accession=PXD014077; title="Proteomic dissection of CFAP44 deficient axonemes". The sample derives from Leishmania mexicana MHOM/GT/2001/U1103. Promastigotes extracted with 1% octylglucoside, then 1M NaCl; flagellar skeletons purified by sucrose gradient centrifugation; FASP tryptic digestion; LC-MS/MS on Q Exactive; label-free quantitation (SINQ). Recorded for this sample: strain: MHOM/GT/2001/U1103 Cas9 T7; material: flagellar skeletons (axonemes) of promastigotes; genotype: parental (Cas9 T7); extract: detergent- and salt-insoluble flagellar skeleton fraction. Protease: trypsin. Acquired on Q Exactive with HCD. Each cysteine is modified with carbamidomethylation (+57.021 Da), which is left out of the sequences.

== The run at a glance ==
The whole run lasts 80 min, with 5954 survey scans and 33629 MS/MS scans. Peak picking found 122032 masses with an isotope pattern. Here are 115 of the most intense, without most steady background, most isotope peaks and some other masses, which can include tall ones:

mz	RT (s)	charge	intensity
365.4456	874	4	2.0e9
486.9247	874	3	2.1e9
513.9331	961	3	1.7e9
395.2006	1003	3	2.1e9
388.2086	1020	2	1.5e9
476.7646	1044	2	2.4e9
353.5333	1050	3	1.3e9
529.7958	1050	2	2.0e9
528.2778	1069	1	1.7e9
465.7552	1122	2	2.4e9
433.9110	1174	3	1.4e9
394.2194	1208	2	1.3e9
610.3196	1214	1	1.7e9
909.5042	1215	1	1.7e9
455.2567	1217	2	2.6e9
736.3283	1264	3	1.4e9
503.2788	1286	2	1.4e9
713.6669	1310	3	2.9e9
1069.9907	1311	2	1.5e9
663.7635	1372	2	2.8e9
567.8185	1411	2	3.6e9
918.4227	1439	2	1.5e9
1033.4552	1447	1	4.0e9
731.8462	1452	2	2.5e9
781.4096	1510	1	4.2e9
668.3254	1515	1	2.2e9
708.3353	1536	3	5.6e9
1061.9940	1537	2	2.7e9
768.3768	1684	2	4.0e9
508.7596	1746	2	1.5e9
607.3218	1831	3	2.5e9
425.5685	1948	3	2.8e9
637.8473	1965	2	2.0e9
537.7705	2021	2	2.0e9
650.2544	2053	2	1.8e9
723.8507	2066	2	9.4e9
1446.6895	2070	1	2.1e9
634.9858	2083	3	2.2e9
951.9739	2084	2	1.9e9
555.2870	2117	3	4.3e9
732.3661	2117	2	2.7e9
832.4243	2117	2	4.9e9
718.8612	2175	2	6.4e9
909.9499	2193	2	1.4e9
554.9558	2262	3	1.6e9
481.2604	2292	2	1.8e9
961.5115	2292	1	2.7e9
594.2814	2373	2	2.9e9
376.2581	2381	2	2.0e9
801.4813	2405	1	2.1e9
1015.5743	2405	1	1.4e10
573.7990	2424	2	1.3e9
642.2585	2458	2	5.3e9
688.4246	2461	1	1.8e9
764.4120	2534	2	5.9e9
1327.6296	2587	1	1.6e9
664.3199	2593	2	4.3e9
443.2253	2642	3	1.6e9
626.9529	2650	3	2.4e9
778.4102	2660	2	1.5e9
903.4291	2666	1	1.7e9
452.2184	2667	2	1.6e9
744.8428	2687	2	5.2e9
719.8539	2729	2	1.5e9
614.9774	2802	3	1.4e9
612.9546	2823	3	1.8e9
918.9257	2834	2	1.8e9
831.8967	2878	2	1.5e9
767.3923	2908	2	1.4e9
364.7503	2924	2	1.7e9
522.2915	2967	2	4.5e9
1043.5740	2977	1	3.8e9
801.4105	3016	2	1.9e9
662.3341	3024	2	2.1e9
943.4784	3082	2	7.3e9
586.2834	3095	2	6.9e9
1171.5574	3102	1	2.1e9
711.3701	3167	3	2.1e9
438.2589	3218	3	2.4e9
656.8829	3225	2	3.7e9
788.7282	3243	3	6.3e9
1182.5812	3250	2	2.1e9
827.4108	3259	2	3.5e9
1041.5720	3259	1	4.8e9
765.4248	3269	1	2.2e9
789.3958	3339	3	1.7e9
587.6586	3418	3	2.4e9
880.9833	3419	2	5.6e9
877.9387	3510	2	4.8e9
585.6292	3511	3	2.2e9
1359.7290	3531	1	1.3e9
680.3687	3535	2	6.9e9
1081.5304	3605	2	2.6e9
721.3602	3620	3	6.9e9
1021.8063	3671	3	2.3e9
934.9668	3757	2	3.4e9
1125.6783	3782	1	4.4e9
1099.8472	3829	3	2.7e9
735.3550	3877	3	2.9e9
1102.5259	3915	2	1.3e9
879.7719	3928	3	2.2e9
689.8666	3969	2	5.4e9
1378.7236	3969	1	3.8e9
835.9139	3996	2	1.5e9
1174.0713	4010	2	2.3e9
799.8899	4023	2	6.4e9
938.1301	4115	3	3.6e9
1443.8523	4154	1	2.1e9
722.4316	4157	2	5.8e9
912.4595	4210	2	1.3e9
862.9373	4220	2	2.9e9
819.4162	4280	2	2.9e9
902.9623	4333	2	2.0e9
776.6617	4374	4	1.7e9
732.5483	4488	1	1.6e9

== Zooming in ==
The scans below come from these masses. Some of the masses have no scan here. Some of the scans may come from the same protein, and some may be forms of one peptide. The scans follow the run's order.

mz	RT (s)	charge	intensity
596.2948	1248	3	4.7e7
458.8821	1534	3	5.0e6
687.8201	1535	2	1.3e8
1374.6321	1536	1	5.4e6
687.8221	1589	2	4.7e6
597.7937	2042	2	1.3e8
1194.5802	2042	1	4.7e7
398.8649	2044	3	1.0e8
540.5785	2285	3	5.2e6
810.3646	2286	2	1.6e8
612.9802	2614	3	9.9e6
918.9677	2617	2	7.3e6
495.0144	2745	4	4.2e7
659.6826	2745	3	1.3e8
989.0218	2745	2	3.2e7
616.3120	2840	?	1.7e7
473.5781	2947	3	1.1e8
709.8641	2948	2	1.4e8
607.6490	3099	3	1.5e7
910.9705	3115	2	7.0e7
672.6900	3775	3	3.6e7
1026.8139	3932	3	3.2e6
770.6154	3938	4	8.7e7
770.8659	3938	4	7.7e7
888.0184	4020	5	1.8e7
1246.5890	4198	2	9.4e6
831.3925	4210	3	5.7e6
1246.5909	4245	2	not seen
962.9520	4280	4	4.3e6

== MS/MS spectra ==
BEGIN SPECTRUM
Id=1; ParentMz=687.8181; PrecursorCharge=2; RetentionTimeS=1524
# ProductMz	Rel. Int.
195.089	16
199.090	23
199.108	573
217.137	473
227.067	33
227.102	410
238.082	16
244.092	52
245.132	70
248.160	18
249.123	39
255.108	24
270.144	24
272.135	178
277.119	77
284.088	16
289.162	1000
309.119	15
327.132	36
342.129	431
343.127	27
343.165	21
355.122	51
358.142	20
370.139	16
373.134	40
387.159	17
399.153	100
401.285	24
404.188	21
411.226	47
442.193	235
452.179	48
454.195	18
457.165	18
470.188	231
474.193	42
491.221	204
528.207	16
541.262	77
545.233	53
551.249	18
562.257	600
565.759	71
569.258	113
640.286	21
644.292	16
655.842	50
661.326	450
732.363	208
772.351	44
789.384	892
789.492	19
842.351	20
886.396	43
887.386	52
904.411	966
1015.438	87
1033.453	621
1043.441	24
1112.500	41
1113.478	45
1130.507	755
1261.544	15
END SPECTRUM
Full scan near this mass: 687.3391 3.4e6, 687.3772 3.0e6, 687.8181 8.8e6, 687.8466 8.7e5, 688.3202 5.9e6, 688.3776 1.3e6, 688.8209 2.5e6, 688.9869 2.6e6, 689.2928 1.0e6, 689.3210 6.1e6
Top hit: IMPEDGAVASDNR - 0.99
Source protein: DM10 domain-containing protein (LMXM_27_0870, E9AYY9)
Peak assignments: 199.108 int(PE-28) | 217.137 a2 | 227.102 int(PE) | 244.092 int(DGA) | 245.132 b2 | 272.135 y2-17 | 289.162 y2 | 342.129 int(PED) | 358.142 int(MPE) | 373.134 int(EDGA) | 387.159 y3-17 | 399.153 int(PEDG) | 404.188 y3 | 470.188 int(PEDGA) | 474.193 y4-17 | 491.221 y4 | 545.233 y5-17 | 562.257 y5 | 565.759 y11^2 | 569.258 int(PEDGAV) | 661.326 y6 | 732.363 y7 | 772.351 y8-17 | 789.384 y8 | 886.396 y9-18 | 887.386 y9-17 | 904.411 y9 | 1015.438 y10-18 | 1033.453 y10 | 1112.500 y11-18 | 1113.478 y11-17 | 1130.507 y11 | 1261.544 y12

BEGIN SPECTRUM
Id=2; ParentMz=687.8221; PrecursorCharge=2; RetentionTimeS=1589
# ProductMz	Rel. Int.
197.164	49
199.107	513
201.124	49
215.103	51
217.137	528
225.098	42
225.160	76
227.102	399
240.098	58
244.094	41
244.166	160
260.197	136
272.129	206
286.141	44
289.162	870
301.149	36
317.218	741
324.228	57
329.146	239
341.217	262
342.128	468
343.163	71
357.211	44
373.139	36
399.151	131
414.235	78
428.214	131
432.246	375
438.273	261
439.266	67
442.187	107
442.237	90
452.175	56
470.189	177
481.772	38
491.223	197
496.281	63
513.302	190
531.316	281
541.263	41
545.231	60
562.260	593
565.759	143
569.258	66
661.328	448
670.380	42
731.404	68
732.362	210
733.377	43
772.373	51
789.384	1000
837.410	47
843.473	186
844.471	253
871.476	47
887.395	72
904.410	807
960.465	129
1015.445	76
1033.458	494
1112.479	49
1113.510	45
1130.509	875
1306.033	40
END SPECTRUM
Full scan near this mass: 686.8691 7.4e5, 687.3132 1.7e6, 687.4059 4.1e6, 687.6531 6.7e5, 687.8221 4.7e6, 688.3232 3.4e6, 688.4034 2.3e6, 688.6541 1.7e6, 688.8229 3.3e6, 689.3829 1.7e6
Same precursor as scan 1. Recurring here: scan 1's y5, y6, y7, y8, y9, y10, y11 and y11^2.
Top hit: IMPEDGAVASDNR - 0.99
Source protein: DM10 domain-containing protein (LMXM_27_0870, E9AYY9)
Peak assignments: 199.107 int(PE-28) | 217.137 a2 | 227.102 int(PE) | 244.094 int(DGA) | 289.162 y2 | 342.128 int(PED) | 343.163 int(DGAV) | 373.139 int(EDGA) | 399.151 int(PEDG) | 470.189 int(PEDGA) | 491.223 y4 | 545.231 y5-17 | 562.260 y5 | 565.759 y11^2 | 569.258 int(PEDGAV) | 661.328 y6 | 732.362 y7 | 789.384 y8 | 887.395 y9-17 | 904.410 y9 | 1015.445 y10-18 | 1033.458 y10 | 1130.509 y11

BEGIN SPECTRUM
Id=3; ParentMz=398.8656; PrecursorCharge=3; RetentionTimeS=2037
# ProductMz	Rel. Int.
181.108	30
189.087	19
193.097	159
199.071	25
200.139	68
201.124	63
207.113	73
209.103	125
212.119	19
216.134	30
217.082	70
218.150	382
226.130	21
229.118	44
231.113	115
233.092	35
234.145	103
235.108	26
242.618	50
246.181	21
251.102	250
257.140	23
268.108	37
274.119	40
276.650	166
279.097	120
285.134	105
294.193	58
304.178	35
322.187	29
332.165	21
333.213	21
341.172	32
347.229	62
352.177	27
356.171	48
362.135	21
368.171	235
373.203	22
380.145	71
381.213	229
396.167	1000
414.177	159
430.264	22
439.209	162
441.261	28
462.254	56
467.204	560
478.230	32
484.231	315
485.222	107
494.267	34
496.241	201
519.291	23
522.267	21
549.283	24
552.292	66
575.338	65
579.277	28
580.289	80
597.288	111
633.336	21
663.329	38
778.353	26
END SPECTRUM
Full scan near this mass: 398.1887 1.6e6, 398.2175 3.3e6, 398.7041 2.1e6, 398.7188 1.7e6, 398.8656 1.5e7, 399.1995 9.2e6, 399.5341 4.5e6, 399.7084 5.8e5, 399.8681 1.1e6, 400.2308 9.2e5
Top hit: EFHAITDYAK - 0.99
Source protein: DM10 domain-containing protein (LMXM_27_0870, E9AYY9)
Peak assignments: 181.108 int(HA-28) | 189.087 int(TD-28) | 199.071 int(TD-18) | 200.139 y2-18 | 201.124 y2-17 | 207.113 int(YA-28) | 209.103 int(HA) | 217.082 int(TD) | 218.150 y2 | 235.108 int(YA) | 251.102 int(DY-28) | 257.140 int(FH-28) | 279.097 int(DY) | 285.134 int(FH) | 322.187 int(HAI) | 341.172 b6-18^2 | 356.171 int(FHA) | 362.135 int(TDY-18) | 380.145 int(TDY) | 381.213 y3 | 396.167 b3-18 | 414.177 b3 | 467.204 b4-18 | 478.230 y4-18 | 496.241 y4 | 579.277 y5-18 | 580.289 b5-18 | 597.288 y5

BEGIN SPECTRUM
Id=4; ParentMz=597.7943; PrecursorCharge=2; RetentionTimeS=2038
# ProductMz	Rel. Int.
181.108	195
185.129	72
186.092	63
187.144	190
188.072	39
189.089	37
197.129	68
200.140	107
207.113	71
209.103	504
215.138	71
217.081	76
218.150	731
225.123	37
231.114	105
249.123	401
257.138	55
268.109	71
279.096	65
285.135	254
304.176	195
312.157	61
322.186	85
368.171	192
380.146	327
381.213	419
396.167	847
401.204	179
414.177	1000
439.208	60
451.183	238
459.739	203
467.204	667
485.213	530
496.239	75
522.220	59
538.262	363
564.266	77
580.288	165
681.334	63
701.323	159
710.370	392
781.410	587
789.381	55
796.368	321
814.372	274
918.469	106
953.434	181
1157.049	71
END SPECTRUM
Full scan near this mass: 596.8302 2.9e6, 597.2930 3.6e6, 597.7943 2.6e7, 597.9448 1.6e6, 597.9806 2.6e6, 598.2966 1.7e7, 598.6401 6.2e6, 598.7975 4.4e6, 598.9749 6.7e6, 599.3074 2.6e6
The same neutral mass as scan 3, at another charge and at about the same time. Recurring here: that scan's b3, y2, y3 and y4.
Top hit: EFHAITDYAK - 0.99
Source protein: DM10 domain-containing protein (LMXM_27_0870, E9AYY9)
Peak assignments: 181.108 int(HA-28) | 185.129 int(AI) | 187.144 int(IT-28) | 189.089 int(TD-28) | 197.129 int(IT-18) | 200.140 y2-18 | 209.103 int(HA) | 215.138 int(IT) | 217.081 int(TD) | 218.150 y2 | 249.123 a2 | 257.138 int(FH-28) | 279.096 int(DY) | 285.135 int(FH) | 322.186 int(HAI) | 380.146 int(TDY) | 381.213 y3 | 396.167 b3-18 | 401.204 int(AITD) | 414.177 b3 | 451.183 int(TDYA) | 459.739 y8^2 | 467.204 b4-18 | 485.213 b4 | 496.239 y4 | 580.288 b5-18 | 681.334 b6-18 | 710.370 y6 | 781.410 y7 | 796.368 b7-18 | 814.372 b7 | 918.469 y8

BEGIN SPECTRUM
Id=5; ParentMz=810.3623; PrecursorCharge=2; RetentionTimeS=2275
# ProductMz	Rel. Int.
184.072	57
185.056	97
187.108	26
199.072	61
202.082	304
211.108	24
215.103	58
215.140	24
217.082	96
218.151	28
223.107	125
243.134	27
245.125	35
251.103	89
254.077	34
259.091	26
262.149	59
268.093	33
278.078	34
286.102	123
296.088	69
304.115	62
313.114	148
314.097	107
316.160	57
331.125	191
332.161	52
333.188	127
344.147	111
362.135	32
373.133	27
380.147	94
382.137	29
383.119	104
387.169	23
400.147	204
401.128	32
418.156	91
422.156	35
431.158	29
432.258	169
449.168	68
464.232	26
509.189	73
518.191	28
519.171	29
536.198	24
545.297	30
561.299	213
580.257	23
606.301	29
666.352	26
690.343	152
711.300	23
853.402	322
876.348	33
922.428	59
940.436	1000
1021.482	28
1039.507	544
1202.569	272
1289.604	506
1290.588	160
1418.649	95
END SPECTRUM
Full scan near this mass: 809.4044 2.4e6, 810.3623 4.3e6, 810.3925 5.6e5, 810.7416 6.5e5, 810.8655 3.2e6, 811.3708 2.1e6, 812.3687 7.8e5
Top hit: NSESYVSYEEVASR - 0.99
Source protein: DM10 domain-containing protein (LMXM_27_0870, E9AYY9)
Peak assignments: 184.072 b2-18 | 185.056 b2-17 | 187.108 int(VS) | 199.072 int(SE-18) | 202.082 b2 | 217.082 int(SE) | 223.107 int(SY-28) | 245.125 y2-17 | 251.103 int(SY) | 259.091 int(EE) | 262.149 y2 | 286.102 int(SES-18) | 304.115 int(SES) | 313.114 b3-18 | 314.097 b3-17 | 316.160 y3-17 | 331.125 b3 | 333.188 y3 | 362.135 int(ESY-18) | 380.147 int(ESY) | 400.147 b4-18 | 401.128 b4-17 | 418.156 b4 | 422.156 int(YEE) | 432.258 y4 | 509.189 int(SYEE) | 561.299 y5 | 690.343 y6 | 853.402 y7 | 922.428 y8-18 | 940.436 y8 | 1039.507 y9 | 1202.569 y10 | 1289.604 y11 | 1418.649 y12

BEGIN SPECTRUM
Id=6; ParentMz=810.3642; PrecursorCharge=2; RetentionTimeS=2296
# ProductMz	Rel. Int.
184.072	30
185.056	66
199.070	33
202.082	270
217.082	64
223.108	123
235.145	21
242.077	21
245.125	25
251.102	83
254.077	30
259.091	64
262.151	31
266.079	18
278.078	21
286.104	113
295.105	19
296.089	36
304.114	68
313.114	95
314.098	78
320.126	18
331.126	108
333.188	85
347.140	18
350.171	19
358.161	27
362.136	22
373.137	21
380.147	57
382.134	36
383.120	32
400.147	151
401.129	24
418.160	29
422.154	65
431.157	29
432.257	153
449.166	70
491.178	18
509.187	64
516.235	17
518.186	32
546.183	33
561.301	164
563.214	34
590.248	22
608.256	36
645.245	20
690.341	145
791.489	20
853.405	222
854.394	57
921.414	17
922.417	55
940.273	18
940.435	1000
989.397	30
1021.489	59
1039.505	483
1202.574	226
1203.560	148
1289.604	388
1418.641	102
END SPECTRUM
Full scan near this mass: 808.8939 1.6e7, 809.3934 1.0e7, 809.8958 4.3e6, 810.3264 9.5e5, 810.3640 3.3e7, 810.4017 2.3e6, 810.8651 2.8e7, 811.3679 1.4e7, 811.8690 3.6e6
Same precursor as scan 5 and at about the same time. Shared peaks include scan 5's y5, y6, y7, y8, y9, y10, y11 and y12.
Top hit: NSESYVSYEEVASR - 0.99
Source protein: DM10 domain-containing protein (LMXM_27_0870, E9AYY9)
Peak assignments: 184.072 b2-18 | 185.056 b2-17 | 199.070 int(SE-18) | 202.082 b2 | 217.082 int(SE) | 223.108 int(SY-28) | 245.125 y2-17 | 251.102 int(SY) | 259.091 int(EE) | 262.151 y2 | 286.104 int(SES-18) | 304.114 int(SES) | 313.114 b3-18 | 314.098 b3-17 | 331.126 b3 | 333.188 y3 | 350.171 int(SYV) | 358.161 int(EEV) | 362.136 int(ESY-18) | 380.147 int(ESY) | 400.147 b4-18 | 401.129 b4-17 | 418.160 b4 | 422.154 int(YEE) | 432.257 y4 | 509.187 int(SYEE) | 561.301 y5 | 563.214 b5-18 | 690.341 y6 | 853.405 y7 | 922.417 y8-18 | 940.435 y8 | 1021.489 y9-18 | 1039.505 y9 | 1202.574 y10 | 1289.604 y11 | 1418.641 y12

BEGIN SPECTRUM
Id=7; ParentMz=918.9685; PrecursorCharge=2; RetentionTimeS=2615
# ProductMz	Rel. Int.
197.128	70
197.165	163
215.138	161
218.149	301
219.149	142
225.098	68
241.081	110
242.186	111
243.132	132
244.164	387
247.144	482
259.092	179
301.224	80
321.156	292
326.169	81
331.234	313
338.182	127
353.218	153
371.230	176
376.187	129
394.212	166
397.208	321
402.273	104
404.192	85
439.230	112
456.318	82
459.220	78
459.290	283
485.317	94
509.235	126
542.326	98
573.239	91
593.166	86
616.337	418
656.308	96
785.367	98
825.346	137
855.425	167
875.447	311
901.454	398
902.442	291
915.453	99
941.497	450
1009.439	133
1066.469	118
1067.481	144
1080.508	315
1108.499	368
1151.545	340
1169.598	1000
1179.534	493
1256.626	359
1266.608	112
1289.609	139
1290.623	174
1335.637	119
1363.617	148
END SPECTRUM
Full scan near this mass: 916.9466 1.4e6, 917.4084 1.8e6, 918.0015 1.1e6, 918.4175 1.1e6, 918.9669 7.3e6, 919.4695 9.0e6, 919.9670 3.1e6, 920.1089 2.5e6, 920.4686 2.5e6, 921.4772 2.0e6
Top hit: KLELSSISDEEM[+15.9949]GALAK - 0.99
Source protein: DM10 domain-containing protein (LMXM_27_0870, E9AYY9)
Peak assignments: 218.149 y2 | 242.186 b2 | 331.234 y3 | 353.218 b3-18 | 371.230 b3 | 402.273 y4 | 459.290 y5 | 542.326 y6-64 | 1066.469 y10 | 1067.481 y10+i | 1179.534 y11 | 1266.608 y12

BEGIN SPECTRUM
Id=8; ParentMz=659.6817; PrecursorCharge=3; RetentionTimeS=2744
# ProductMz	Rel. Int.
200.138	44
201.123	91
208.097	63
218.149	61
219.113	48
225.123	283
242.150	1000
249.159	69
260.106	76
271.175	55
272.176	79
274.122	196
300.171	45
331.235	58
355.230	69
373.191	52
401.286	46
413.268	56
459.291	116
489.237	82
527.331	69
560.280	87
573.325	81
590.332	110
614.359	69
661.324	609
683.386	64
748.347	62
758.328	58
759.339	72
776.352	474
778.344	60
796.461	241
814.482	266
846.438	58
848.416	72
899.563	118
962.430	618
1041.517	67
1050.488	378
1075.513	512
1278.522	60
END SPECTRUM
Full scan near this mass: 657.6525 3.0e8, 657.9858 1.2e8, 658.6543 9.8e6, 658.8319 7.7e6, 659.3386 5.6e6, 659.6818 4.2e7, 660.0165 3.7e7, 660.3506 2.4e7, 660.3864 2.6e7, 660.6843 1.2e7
Compared with scan 7, the neutral mass is about 140.10 Da heavier. Recurring here: that scan's y2, y3 and y5.
Top hit: RKLELSSISDEEMGALAK - 0.90
Source protein: DM10 domain-containing protein (LMXM_27_0870, E9AYY9)
Peak assignments: 200.138 y2-18 | 201.123 y2-17 | 218.149 y2 | 260.106 int(MGA) | 331.235 y3 | 373.191 int(MGAL) | 459.291 y5 | 527.331 b4 | 590.332 y6 | 796.461 b7-18 | 814.482 b7 | 848.416 y8 | 1050.488 y10
Further peaks fit a co-eluting peptide: LQIWDTAGQER [z=2] - 242.150 b2 | 560.280 y5 | 661.324 y6 | 776.352 y7 | 962.430 y8 | 1075.513 y9

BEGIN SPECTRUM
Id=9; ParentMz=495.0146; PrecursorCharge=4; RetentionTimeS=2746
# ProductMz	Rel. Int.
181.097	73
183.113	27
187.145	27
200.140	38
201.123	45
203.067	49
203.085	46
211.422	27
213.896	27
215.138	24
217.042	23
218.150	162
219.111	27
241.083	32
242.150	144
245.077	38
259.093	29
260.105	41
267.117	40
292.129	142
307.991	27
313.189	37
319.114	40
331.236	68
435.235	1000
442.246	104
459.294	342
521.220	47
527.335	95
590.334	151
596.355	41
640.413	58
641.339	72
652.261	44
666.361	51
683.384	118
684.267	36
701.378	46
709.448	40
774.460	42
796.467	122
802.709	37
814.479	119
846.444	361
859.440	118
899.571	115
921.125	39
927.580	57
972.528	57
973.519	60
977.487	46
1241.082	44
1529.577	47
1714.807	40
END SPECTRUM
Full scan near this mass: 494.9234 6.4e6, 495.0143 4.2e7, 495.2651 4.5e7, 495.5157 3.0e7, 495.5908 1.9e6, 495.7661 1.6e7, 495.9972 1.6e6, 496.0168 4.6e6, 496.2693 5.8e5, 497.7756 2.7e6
Same neutral mass as scan 8, at another charge and at about the same time. Shared peaks include scan 8's b4, b7, y2, y3, y5 and y6.
Top hit: RKLELSSISDEEMGALAK - 0.90
Source protein: DM10 domain-containing protein (LMXM_27_0870, E9AYY9)
Peak assignments: 200.140 y2-18 | 201.123 y2-17 | 218.150 y2 | 242.150 int(GAL) | 260.105 int(MGA) | 313.189 int(GALA) | 331.236 y3 | 459.294 y5 | 527.335 b4 | 590.334 y6 | 640.413 b5 | 709.448 b6-18 | 796.467 b7-18 | 814.479 b7

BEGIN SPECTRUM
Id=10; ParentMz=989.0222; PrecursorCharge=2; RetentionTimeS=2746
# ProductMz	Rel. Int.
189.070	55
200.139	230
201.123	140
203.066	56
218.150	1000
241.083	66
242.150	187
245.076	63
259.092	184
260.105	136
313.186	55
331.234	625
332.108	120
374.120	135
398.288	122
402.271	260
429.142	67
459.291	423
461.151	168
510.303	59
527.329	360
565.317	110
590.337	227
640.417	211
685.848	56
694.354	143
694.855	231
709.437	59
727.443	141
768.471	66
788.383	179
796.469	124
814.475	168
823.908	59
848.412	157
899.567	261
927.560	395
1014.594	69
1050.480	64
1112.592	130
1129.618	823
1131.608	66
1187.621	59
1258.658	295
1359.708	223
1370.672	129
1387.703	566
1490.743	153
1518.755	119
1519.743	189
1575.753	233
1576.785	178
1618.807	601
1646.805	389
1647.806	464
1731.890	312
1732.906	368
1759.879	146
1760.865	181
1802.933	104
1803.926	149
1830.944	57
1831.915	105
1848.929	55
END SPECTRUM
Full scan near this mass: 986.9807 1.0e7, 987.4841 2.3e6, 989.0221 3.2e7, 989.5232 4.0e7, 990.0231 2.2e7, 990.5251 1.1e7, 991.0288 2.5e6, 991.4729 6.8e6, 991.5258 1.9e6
The same neutral mass as scan 9, in a different charge state and at about the same time. Recurring here: that scan's b4, b5, b7, y2, y3, y5 and y6.
Top hit: RKLELSSISDEEMGALAK - 0.99
Source protein: DM10 domain-containing protein (LMXM_27_0870, E9AYY9)
Peak assignments: 189.070 int(MG) | 200.139 y2-18 | 201.123 y2-17 | 203.066 int(SD) | 218.150 y2 | 241.083 int(EE-18) | 242.150 int(GAL) | 245.076 int(DE) | 259.092 int(EE) | 260.105 int(MGA) | 313.186 int(GALA) | 331.234 y3 | 332.108 int(SDE) | 374.120 int(DEE) | 398.288 b3 | 402.271 y4 | 459.291 y5 | 461.151 int(SDEE) | 510.303 b4-17 | 527.329 b4 | 565.317 b10^2 | 590.337 y6 | 640.417 b5 | 685.848 b12-17^2 | 694.354 b12^2 | 694.855 b12^2+i | 709.437 b6-18 | 727.443 b6 | 788.383 b14^2 | 796.469 b7-18 | 814.475 b7 | 823.908 b15^2 | 848.412 y8 | 899.567 a8 | 927.560 b8 | 1014.594 b9 | 1050.480 y10 | 1112.592 b10-17 | 1129.618 b10 | 1258.658 b11 | 1359.708 a12 | 1370.672 b12-17 | 1387.703 b12 | 1490.743 a13 | 1518.755 b13 | 1575.753 b14 | 1618.807 a15 | 1646.805 b15 | 1647.806 b15+i | 1731.890 a16 | 1732.906 a16+i | 1759.879 b16 | 1802.933 y17-18 | 1803.926 y17-17 | 1830.944 b17

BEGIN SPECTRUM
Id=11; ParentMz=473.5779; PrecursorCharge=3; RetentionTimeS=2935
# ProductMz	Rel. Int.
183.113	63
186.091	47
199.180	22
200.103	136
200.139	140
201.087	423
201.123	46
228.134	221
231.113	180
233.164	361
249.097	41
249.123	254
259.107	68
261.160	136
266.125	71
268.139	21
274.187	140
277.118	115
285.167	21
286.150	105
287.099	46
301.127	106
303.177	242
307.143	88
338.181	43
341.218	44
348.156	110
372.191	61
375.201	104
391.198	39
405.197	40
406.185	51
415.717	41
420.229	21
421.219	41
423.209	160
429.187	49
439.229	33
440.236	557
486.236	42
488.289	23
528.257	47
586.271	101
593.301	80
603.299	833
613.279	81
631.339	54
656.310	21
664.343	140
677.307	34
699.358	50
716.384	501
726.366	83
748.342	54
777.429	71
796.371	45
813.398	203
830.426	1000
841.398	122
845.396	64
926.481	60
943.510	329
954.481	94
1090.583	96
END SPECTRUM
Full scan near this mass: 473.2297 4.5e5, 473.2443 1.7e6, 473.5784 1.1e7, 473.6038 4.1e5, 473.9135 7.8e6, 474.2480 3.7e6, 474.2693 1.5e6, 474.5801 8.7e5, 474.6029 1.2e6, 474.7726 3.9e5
Top hit: GAAEFLNLYHQR - 0.99
Source protein: DM10 domain-containing protein (LMXM_27_0870, E9AYY9)
Peak assignments: 200.103 b3 | 200.139 int(LN-28) | 201.087 int(AE) | 228.134 int(LN) | 233.164 int(FL-28) | 249.123 int(EF-28) | 259.107 int(EF-18) | 261.160 int(FL) | 266.125 int(HQ) | 277.118 int(EF) | 285.167 y2-18 | 286.150 y2-17 | 301.127 int(YH) | 303.177 y2 | 341.218 int(LNL) | 348.156 int(AEF) | 375.201 int(FLN) | 391.198 int(NLY) | 415.717 y6^2 | 423.209 y3-17 | 429.187 int(YHQ) | 440.236 y3 | 488.289 int(FLNL) | 528.257 int(NLYH) | 586.271 y4-17 | 603.299 y4 | 699.358 y5-17 | 716.384 y5 | 813.398 y6-17 | 830.426 y6 | 926.481 y7-17 | 943.510 y7 | 1090.583 y8

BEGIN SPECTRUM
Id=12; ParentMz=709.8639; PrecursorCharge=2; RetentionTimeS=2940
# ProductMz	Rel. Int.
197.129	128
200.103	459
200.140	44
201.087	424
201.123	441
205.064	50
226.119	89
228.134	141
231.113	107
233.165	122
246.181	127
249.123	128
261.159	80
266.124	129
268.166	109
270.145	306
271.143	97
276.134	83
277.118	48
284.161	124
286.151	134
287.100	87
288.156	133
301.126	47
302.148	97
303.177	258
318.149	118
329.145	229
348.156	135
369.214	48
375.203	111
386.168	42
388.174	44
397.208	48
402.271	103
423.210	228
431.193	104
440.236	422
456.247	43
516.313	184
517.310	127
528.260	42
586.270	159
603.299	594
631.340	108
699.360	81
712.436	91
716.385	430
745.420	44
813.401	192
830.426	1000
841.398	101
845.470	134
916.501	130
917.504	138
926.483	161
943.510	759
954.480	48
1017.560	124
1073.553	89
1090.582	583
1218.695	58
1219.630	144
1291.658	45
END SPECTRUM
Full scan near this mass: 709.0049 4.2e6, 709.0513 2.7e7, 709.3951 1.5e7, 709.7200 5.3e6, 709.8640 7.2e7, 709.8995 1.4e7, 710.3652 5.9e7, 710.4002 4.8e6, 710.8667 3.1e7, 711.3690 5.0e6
Same neutral mass as scan 11, at another charge and at about the same time. Recurring here: that scan's b3, y2, y3, y4, y5, y6, y7 and y8.
Top hit: GAAEFLNLYHQR - 0.99
Source protein: DM10 domain-containing protein (LMXM_27_0870, E9AYY9)
Peak assignments: 200.103 b3 | 200.140 int(LN-28) | 201.087 int(AE) | 228.134 int(LN) | 233.165 int(FL-28) | 249.123 int(EF-28) | 261.159 int(FL) | 266.124 int(HQ) | 277.118 int(EF) | 286.151 y2-17 | 303.177 y2 | 329.145 b4 | 348.156 int(AEF) | 375.203 int(FLN) | 423.210 y3-17 | 440.236 y3 | 586.270 y4-17 | 603.299 y4 | 699.360 y5-17 | 716.385 y5 | 813.401 y6-17 | 830.426 y6 | 926.483 y7-17 | 943.510 y7 | 1073.553 y8-17 | 1090.582 y8 | 1219.630 y9
Further peaks fit a co-eluting peptide: TVSLTATIDNGVVK [z=2] - 201.123 b2 | 246.181 y2 | 288.156 b3 | 402.271 y4 | 516.313 y5 | 631.340 y6 | 845.470 y8 | 1017.560 y10

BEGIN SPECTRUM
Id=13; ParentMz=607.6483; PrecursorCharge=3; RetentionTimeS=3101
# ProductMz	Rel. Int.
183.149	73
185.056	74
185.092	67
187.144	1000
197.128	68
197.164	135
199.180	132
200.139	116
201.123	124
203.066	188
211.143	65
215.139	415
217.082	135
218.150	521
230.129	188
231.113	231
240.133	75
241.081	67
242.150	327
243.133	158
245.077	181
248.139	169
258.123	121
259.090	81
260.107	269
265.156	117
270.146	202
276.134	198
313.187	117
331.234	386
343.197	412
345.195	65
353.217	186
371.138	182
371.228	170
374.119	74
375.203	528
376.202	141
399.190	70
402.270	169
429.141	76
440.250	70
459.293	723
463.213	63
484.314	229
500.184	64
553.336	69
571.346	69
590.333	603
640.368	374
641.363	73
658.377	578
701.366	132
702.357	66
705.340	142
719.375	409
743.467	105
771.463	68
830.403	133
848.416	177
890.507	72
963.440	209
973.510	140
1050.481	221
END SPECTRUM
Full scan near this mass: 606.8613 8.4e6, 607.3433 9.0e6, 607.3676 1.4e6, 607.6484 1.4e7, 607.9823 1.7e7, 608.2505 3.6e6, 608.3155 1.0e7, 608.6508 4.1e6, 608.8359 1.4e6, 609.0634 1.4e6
Against scan 7, this peptide measures about 16.00 Da lighter. The peaks in common include that scan's b3, y2, y3, y4 and y5. Shifted by that mass: that scan's y10 to 1050.481.
Top hit: KLELSSISDEEMGALAK - 0.99
Source protein: DM10 domain-containing protein (LMXM_27_0870, E9AYY9)
Peak assignments: 185.056 int(SD-18) | 200.139 y2-18 | 201.123 y2-17 | 203.066 int(SD) | 215.139 int(LE-28) | 217.082 int(DE-28) | 218.150 y2 | 241.081 int(EE-18) | 242.150 int(GAL) | 243.133 int(LE) | 245.077 int(DE) | 259.090 int(EE) | 260.107 int(MGA) | 313.187 int(GALA) | 331.234 y3 | 353.217 b3-18 | 371.228 b3 | 374.119 int(DEE) | 402.270 y4 | 459.293 y5 | 484.314 b4 | 553.336 b5-18 | 571.346 b5 | 590.333 y6 | 640.368 b6-18 | 658.377 b6 | 701.366 y7-18 | 702.357 y7-17 | 719.375 y7 | 743.467 a7 | 771.463 b7 | 830.403 y8-18 | 848.416 y8 | 963.440 y9 | 973.510 b9 | 1050.481 y10

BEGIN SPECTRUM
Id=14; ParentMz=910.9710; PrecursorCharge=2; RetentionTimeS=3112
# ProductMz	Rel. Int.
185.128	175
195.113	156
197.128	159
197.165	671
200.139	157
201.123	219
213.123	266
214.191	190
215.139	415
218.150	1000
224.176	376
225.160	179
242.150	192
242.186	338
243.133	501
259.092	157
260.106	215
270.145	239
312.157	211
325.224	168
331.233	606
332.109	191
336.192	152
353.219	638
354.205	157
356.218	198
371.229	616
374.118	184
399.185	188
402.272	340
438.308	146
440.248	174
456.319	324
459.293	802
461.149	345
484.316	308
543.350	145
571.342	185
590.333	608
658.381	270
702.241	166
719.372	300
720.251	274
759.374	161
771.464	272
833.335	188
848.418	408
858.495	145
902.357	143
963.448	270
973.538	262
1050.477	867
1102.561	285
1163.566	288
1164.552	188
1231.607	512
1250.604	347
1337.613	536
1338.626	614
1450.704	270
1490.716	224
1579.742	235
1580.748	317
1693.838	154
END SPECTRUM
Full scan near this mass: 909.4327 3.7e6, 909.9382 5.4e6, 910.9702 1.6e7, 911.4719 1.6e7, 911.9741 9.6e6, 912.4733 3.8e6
The same neutral mass as scan 13, in a different charge state and at about the same time. Shared peaks include scan 13's y3, y4, y5, y6, y7, y8, y9 and y10.
Top hit: KLELSSISDEEMGALAK - 0.99
Source protein: DM10 domain-containing protein (LMXM_27_0870, E9AYY9)
Peak assignments: 185.128 int(AL) | 200.139 y2-18 | 201.123 y2-17 | 214.191 a2 | 215.139 int(LE-28) | 218.150 y2 | 224.176 b2-18 | 225.160 b2-17 | 242.150 int(GAL) | 242.186 b2 | 243.133 int(LE) | 259.092 int(EE) | 260.106 int(MGA) | 331.233 y3 | 332.109 int(SDE) | 353.219 b3-18 | 354.205 b3-17 | 356.218 int(LEL) | 371.229 b3 | 374.118 int(DEE) | 402.272 y4 | 456.319 a4 | 459.293 y5 | 461.149 int(SDEE) | 484.316 b4 | 543.350 a5 | 571.342 b5 | 590.333 y6 | 658.381 b6 | 719.372 y7 | 771.464 b7 | 848.418 y8 | 858.495 b8 | 963.448 y9 | 973.538 b9 | 1050.477 y10 | 1102.561 b10 | 1163.566 y11 | 1231.607 b11 | 1250.604 y12 | 1337.613 y13 | 1338.626 y13+i | 1450.704 y14 | 1490.716 b14 | 1579.742 y15 | 1580.748 y15+i

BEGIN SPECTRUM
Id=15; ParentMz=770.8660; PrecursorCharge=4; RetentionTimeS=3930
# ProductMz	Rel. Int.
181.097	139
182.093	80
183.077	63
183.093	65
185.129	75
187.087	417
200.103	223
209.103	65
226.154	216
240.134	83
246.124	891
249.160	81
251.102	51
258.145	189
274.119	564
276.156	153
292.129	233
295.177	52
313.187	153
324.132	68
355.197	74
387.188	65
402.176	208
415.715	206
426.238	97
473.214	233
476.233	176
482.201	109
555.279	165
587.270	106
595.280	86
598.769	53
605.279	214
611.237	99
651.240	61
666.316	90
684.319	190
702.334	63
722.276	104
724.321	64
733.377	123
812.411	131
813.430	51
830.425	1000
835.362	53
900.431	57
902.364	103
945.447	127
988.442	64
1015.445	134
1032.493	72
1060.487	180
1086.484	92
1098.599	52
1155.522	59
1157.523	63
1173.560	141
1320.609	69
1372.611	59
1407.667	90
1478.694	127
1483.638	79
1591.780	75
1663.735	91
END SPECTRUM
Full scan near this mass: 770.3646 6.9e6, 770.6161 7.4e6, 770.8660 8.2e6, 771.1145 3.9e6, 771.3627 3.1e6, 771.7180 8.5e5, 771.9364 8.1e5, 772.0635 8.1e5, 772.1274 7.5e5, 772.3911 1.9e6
Top hit: SWQAIYQEGTDHAIASFLDDPKEAEEK with an M+2 precursor - 0.98
Source protein: DM10 domain-containing protein (LMXM_27_0870, E9AYY9)
Peak assignments: 185.129 int(AI) | 200.103 int(QA) | 209.103 int(HA) | 226.154 int(PK) | 246.124 a2 | 258.145 y2-18 | 274.119 b2 | 276.156 y2 | 292.129 int(YQ) | 313.187 int(QAI) | 324.132 int(DHA) | 355.197 int(PKE) | 387.188 y3-18 | 402.176 b3 | 415.715 y7^2 | 473.214 b4 | 476.233 y4 | 555.279 int(PKEAE) | 587.270 y5-18 | 605.279 y5 | 684.319 int(PKEAEE) | 733.377 y6 | 812.411 y7-18 | 830.425 y7 | 900.431 y16^2 | 945.447 y8 | 988.442 b8-18 | 1060.487 y9 | 1173.560 y10 | 1320.609 y11 | 1407.667 y12 | 1478.694 y13 | 1591.780 y14

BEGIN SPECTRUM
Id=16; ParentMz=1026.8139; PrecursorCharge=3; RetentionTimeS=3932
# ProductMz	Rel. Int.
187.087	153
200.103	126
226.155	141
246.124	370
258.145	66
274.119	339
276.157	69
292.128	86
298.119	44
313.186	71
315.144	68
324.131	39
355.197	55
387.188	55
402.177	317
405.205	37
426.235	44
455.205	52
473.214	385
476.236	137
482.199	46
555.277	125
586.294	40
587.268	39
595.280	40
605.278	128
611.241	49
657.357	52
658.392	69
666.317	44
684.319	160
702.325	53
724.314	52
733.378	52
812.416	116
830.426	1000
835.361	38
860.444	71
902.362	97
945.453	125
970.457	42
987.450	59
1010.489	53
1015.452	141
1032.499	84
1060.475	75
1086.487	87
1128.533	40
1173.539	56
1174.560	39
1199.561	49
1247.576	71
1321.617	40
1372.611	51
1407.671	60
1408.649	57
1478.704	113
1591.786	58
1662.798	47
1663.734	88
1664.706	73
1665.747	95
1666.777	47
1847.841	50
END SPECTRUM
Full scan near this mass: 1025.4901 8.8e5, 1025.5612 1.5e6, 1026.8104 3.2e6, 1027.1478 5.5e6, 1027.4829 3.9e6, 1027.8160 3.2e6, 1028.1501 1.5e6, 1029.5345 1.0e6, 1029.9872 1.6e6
Top hit: SWQAIYQEGTDHAIASFLDDPKEAEEK - 0.99
Source protein: DM10 domain-containing protein (LMXM_27_0870, E9AYY9)
Peak assignments: 200.103 int(QA) | 226.155 int(PK) | 246.124 a2 | 258.145 y2-18 | 274.119 b2 | 276.157 y2 | 292.128 int(YQ) | 313.186 int(QAI) | 315.144 int(WQ) | 324.131 int(DHA) | 355.197 int(PKE) | 387.188 y3-18 | 402.177 b3 | 426.235 int(PKEA) | 455.205 b4-18 | 473.214 b4 | 476.236 y4 | 555.277 int(PKEAE) | 586.294 b5 | 587.268 y5-18 | 605.278 y5 | 684.319 int(PKEAEE) | 733.378 y6 | 812.416 y7-18 | 830.426 y7 | 945.453 y8 | 1060.475 y9 | 1173.539 b21^2 | 1407.671 y12 | 1478.704 y13 | 1591.786 y14

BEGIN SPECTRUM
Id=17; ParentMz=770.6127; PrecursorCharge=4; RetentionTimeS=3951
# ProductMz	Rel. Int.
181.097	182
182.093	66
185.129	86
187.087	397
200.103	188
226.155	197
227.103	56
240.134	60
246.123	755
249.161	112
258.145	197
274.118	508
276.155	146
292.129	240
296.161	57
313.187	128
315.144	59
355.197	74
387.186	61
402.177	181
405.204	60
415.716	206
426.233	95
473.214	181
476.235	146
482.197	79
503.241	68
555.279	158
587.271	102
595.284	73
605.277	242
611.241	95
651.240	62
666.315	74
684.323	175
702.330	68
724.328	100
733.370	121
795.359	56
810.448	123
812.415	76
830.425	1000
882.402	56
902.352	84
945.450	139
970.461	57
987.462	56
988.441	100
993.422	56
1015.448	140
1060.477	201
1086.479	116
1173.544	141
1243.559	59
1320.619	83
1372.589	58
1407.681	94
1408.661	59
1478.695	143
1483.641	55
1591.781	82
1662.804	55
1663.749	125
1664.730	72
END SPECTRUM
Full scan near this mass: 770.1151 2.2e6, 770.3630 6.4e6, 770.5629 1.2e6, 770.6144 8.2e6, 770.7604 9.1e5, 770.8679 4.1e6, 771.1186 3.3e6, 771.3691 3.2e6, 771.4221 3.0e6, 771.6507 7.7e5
Top hit: SWQAIYQEGTDHAIASFLDDPKEAEEK with an M+1 precursor - 0.90; or SWQAIYQ[+0.9840]EGTDHAIASFLDDPKEAEEK - 0.05
Source protein: DM10 domain-containing protein (LMXM_27_0870, E9AYY9)
Peak assignments, assuming the first: 185.129 int(AI) | 200.103 int(QA) | 226.155 int(PK) | 246.123 a2 | 258.145 y2-18 | 274.118 b2 | 276.155 y2 | 292.129 int(YQ) | 313.187 int(QAI) | 315.144 int(WQ) | 355.197 int(PKE) | 387.186 y3-18 | 402.177 b3 | 415.716 y7^2 | 426.233 int(PKEA) | 473.214 b4 | 476.235 y4 | 555.279 int(PKEAE) | 587.271 y5-18 | 605.277 y5 | 684.323 int(PKEAEE) | 733.370 y6 | 812.415 y7-18 | 830.425 y7 | 945.450 y8 | 988.441 b8-18 | 1060.477 y9 | 1320.619 y11 | 1478.695 y13 | 1591.781 y14 | 1662.804 y15

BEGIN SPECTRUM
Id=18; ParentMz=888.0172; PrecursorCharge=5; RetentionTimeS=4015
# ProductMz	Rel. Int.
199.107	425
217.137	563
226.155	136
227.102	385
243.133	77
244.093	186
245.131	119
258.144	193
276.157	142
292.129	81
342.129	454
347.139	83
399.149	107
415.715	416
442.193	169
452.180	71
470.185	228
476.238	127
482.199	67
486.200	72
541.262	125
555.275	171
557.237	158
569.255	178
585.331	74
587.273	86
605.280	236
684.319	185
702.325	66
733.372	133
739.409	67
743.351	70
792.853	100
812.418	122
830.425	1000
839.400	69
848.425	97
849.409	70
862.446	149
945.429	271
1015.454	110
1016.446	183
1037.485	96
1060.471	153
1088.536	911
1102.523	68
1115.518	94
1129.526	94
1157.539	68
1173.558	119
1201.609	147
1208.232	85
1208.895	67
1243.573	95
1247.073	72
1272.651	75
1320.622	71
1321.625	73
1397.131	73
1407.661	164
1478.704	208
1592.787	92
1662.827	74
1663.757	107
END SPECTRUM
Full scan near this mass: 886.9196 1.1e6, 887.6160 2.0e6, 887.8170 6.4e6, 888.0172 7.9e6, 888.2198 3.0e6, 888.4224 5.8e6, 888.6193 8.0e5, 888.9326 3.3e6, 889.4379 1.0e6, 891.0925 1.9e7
Top hit: IMPEDGAVASDNRSWQAIYQEGTDHAIASFLDDPKEAEEK with an M+2 precursor - 0.80; or IMPEDGAVASDN[+0.9840]RSWQAIYQEGTDHAIASFLDDPKEAEEK with an M+1 precursor - 0.05
Source protein: DM10 domain-containing protein (LMXM_27_0870, E9AYY9)
Peak assignments, assuming the first: 217.137 a2 | 244.093 int(DGA) | 245.131 b2 | 258.144 y2-18 | 276.157 y2 | 342.129 int(PED) | 399.149 int(PEDG) | 415.715 y7^2 | 470.185 int(PEDGA) | 476.238 y4 | 555.275 int(PKEAE) | 569.255 int(PEDGAV) | 587.273 y5-18 | 605.280 y5 | 684.319 int(PKEAEE) | 733.372 y6 | 812.418 y7-18 | 830.425 y7 | 1060.471 y9 | 1173.558 y10 | 1247.073 y22^2 | 1320.622 y11 | 1321.625 y11+i | 1407.661 y12 | 1478.704 y13 | 1662.827 y15

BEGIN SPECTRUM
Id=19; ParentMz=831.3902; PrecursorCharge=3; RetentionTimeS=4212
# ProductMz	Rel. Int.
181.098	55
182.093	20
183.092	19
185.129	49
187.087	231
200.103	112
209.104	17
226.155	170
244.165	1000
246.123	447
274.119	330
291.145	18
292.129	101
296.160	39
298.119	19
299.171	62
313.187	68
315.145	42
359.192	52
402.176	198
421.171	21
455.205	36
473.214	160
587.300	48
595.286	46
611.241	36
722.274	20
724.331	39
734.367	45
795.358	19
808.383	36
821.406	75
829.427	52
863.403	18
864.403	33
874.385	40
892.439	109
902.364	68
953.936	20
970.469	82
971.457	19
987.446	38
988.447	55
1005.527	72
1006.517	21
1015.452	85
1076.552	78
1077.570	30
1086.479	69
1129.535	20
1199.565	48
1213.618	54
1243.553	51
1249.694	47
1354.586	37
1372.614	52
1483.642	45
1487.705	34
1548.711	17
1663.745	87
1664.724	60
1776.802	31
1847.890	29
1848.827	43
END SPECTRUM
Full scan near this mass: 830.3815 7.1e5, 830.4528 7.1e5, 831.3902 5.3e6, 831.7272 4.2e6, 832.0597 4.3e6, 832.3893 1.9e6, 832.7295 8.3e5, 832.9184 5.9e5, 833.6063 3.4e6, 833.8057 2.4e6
Relative to scan 16, this peptide measures about 586.27 Da lighter. Recurring here: scan 16's b2, b3 and b4. Shifted by that mass: that scan's y8 to 359.192 (y3 here), y12 to 821.406 (y7 here), y13 to 892.439 (y8 here), y14 to 1005.527 (y9 here).
Top hit: SWQAIYQEGTDHAIASFLDDPK - 0.90
Source protein: DM10 domain-containing protein (LMXM_27_0870, E9AYY9)
Peak assignments: 185.129 int(AI) | 200.103 int(QA) | 209.104 int(HA) | 226.155 y2-18 | 244.165 y2 | 246.123 a2 | 274.119 b2 | 292.129 int(YQ) | 313.187 int(QAI) | 315.145 int(WQ) | 359.192 y3 | 402.176 b3 | 421.171 int(YQE) | 455.205 b4-18 | 473.214 b4 | 587.300 y5 | 734.367 y6 | 808.383 y15^2 | 821.406 y7 | 863.403 y16-18^2 | 892.439 y8 | 953.936 y17^2 | 988.447 b8-18 | 1005.527 y9 | 1076.552 y10 | 1213.618 y11

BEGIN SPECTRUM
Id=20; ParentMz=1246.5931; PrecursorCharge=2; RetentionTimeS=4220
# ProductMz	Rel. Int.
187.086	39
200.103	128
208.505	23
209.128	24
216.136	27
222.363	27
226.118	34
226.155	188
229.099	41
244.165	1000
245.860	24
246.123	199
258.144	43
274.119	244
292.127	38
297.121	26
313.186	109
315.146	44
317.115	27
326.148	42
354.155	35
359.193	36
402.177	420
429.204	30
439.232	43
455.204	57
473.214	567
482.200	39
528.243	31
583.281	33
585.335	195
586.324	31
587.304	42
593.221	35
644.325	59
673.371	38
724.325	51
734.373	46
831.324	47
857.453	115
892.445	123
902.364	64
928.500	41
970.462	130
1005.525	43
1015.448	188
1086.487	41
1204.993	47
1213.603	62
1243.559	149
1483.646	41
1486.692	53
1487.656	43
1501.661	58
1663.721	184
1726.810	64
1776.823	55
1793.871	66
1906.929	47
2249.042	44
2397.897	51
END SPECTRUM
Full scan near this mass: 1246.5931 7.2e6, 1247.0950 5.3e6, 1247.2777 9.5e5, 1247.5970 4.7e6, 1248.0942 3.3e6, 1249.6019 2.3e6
The same neutral mass as scan 19, in a different charge state and at about the same time. The peaks in common include scan 19's b3, b4, y2, y3, y5, y6, y8 and y9.
Top hit: SWQAIYQEGTDHAIASFLDDPK - 0.99
Source protein: DM10 domain-containing protein (LMXM_27_0870, E9AYY9)
Peak assignments: 200.103 int(QA) | 226.155 y2-18 | 244.165 y2 | 246.123 a2 | 274.119 b2 | 292.127 int(YQ) | 313.186 int(QAI) | 315.146 int(WQ) | 359.193 y3 | 402.177 b3 | 455.204 b4-18 | 473.214 b4 | 587.304 y5 | 734.373 y6 | 892.445 y8 | 1005.525 y9 | 1487.656 b13

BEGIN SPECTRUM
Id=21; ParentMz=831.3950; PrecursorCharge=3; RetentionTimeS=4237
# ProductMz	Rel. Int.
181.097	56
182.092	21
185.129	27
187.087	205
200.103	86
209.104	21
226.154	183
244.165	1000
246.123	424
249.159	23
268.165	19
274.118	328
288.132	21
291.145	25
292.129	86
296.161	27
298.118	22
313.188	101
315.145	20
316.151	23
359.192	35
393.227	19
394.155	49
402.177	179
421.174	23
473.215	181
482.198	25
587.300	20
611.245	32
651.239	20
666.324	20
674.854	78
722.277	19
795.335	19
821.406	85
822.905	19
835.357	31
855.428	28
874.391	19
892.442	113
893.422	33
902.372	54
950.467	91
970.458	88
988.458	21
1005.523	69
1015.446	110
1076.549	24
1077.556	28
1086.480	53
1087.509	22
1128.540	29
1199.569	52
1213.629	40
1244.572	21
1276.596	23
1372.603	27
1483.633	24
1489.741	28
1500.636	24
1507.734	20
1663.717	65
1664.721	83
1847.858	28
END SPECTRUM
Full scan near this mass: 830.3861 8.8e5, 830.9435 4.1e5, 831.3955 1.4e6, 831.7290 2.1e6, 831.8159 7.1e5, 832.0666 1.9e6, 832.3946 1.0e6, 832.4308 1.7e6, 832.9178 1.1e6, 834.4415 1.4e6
The same neutral mass as scan 20, at another charge and at about the same time. The peaks in common include scan 20's b2, b3, b4, y2, y3, y5, y8 and y9.
Top hit: SWQAIYQEGTDHAIASFLDDPK - 0.99
Source protein: DM10 domain-containing protein (LMXM_27_0870, E9AYY9)
Peak assignments: 185.129 int(AI) | 200.103 int(QA) | 209.104 int(HA) | 226.154 y2-18 | 244.165 y2 | 246.123 a2 | 274.118 b2 | 292.129 int(YQ) | 313.188 int(QAI) | 315.145 int(WQ) | 359.192 y3 | 393.227 int(HAIA) | 402.177 b3 | 421.174 int(YQE) | 473.215 b4 | 587.300 y5 | 821.406 y7 | 892.442 y8 | 988.458 b8-18 | 1005.523 y9 | 1076.549 y10 | 1077.556 y10+i | 1213.629 y11

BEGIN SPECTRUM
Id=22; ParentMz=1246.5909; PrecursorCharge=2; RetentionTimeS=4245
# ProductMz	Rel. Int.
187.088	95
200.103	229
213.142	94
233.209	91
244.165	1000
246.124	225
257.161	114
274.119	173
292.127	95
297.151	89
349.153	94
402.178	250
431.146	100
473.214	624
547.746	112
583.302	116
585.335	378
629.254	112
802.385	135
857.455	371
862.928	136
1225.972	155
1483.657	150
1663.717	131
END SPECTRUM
Same neutral mass as scan 21, in a different charge state and at about the same time. Recurring here: that scan's b2, b3, b4 and y2.
Top hit: SWQAIYQEGTDHAIASFLDDPK - 0.60
Source protein: DM10 domain-containing protein (LMXM_27_0870, E9AYY9), if the peptide is right
Peak assignments: 200.103 int(QA) | 244.165 y2 | 246.124 a2 | 274.119 b2 | 292.127 int(YQ) | 402.178 b3 | 473.214 b4

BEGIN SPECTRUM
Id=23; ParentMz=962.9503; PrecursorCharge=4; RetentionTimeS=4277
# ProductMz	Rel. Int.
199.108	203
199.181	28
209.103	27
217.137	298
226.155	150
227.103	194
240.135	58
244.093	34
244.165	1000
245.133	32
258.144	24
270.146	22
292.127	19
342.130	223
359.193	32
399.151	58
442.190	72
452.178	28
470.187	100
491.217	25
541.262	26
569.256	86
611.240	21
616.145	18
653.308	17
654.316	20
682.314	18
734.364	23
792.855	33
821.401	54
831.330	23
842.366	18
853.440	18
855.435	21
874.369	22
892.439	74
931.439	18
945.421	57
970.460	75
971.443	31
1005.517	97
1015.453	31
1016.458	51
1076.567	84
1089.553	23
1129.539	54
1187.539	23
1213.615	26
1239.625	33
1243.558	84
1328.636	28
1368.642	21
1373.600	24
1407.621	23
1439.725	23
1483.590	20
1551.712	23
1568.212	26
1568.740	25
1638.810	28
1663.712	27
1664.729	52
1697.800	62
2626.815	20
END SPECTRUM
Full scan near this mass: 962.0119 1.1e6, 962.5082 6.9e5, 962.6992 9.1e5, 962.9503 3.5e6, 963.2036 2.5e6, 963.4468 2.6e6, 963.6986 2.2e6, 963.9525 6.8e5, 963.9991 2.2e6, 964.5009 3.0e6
Top hit: IMPEDGAVASDN[+0.9840]RSWQAIYQEGTDHAIASFLDDPK - 0.45; or IMPEDGAVASDNRSWQAIYQEGTDHAIASFLDDPK with an M+1 precursor - 0.20; or IMPEDGAVASDNRSWQ[+0.9840]AIYQEGTDHAIASFLDDPK - 0.10; or IMPEDGAVASDNRSWQAIYQ[+0.9840]EGTDHAIASFLDDPK - 0.10
Source protein: DM10 domain-containing protein (LMXM_27_0870, E9AYY9)
Peak assignments, assuming the first: 199.108 int(PE-28) | 209.103 int(HA) | 217.137 a2 | 226.155 y2-18 | 227.103 int(PE) | 240.135 int(VAS-18) | 244.093 int(DGA) | 244.165 y2 | 245.133 b2 | 258.144 int(VAS) | 292.127 int(YQ) | 342.130 int(PED) | 359.193 y3 | 399.151 int(PEDG) | 470.187 int(PEDGA) | 569.256 int(PEDGAV) | 734.364 y6 | 821.401 y7 | 892.439 y8 | 945.421 y17-17^2 | 971.443 b10 | 1005.517 y9 | 1076.567 y10 | 1213.615 y11 | 1328.636 y12 | 1568.212 y28^2

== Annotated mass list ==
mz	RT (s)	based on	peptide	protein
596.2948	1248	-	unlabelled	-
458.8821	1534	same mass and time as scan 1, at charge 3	IMPEDGAVASDNR	DM10 domain-containing protein (E9AYY9)
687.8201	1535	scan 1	IMPEDGAVASDNR	DM10 domain-containing protein (E9AYY9)
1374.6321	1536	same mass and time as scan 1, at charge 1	IMPEDGAVASDNR	DM10 domain-containing protein (E9AYY9)
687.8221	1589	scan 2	IMPEDGAVASDNR	DM10 domain-containing protein (E9AYY9)
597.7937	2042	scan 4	EFHAITDYAK	DM10 domain-containing protein (E9AYY9)
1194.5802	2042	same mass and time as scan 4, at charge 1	EFHAITDYAK	DM10 domain-containing protein (E9AYY9)
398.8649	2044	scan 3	EFHAITDYAK	DM10 domain-containing protein (E9AYY9)
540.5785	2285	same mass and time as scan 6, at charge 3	NSESYVSYEEVASR	DM10 domain-containing protein (E9AYY9)
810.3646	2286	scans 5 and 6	NSESYVSYEEVASR	DM10 domain-containing protein (E9AYY9)
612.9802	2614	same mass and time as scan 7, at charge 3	KLELSSISDEEM[+15.9949]GALAK	DM10 domain-containing protein (E9AYY9)
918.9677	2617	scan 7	KLELSSISDEEM[+15.9949]GALAK	DM10 domain-containing protein (E9AYY9)
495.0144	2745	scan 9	RKLELSSISDEEMGALAK	DM10 domain-containing protein (E9AYY9)
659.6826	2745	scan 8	RKLELSSISDEEMGALAK	DM10 domain-containing protein (E9AYY9)
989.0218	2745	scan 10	RKLELSSISDEEMGALAK	DM10 domain-containing protein (E9AYY9)
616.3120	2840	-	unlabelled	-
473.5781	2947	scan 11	GAAEFLNLYHQR	DM10 domain-containing protein (E9AYY9)
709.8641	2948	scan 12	GAAEFLNLYHQR	DM10 domain-containing protein (E9AYY9)
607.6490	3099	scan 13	KLELSSISDEEMGALAK	DM10 domain-containing protein (E9AYY9)
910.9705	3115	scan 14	KLELSSISDEEMGALAK	DM10 domain-containing protein (E9AYY9)
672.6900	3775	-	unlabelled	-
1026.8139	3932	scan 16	SWQAIYQEGTDHAIASFLDDPKEAEEK	DM10 domain-containing protein (E9AYY9)
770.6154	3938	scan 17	SWQAIYQEGTDHAIASFLDDPKEAEEK with an M+1 precursor	DM10 domain-containing protein (E9AYY9)
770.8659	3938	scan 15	SWQAIYQEGTDHAIASFLDDPKEAEEK with an M+2 precursor	DM10 domain-containing protein (E9AYY9)
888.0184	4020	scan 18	IMPEDGAVASDNRSWQAIYQEGTDHAIASFLDDPKEAEEK with an M+2 precursor (uncertain)	DM10 domain-containing protein (E9AYY9)
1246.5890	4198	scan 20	SWQAIYQEGTDHAIASFLDDPK	DM10 domain-containing protein (E9AYY9)
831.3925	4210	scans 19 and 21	SWQAIYQEGTDHAIASFLDDPK	DM10 domain-containing protein (E9AYY9)
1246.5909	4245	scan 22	SWQAIYQEGTDHAIASFLDDPK (uncertain)	DM10 domain-containing protein (E9AYY9), if the peptide is right
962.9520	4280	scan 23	IMPEDGAVASDN[+0.9840]RSWQAIYQEGTDHAIASFLDDPK (uncertain)	DM10 domain-containing protein (E9AYY9)

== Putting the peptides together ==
- Scans 1, 2, 3, 4, 5, 6, 7, 8, 9, 10, 11, 12, 13, 14, 15, 16, 17, 18, 19, 20, 21 and 23: 10 peptides of DM10 domain-containing protein (LMXM_27_0870, E9AYY9). These scans cover residues 592-645, 658-669, 676-685 and 700-717 of its 756 residues. Scan 22 may belong here too.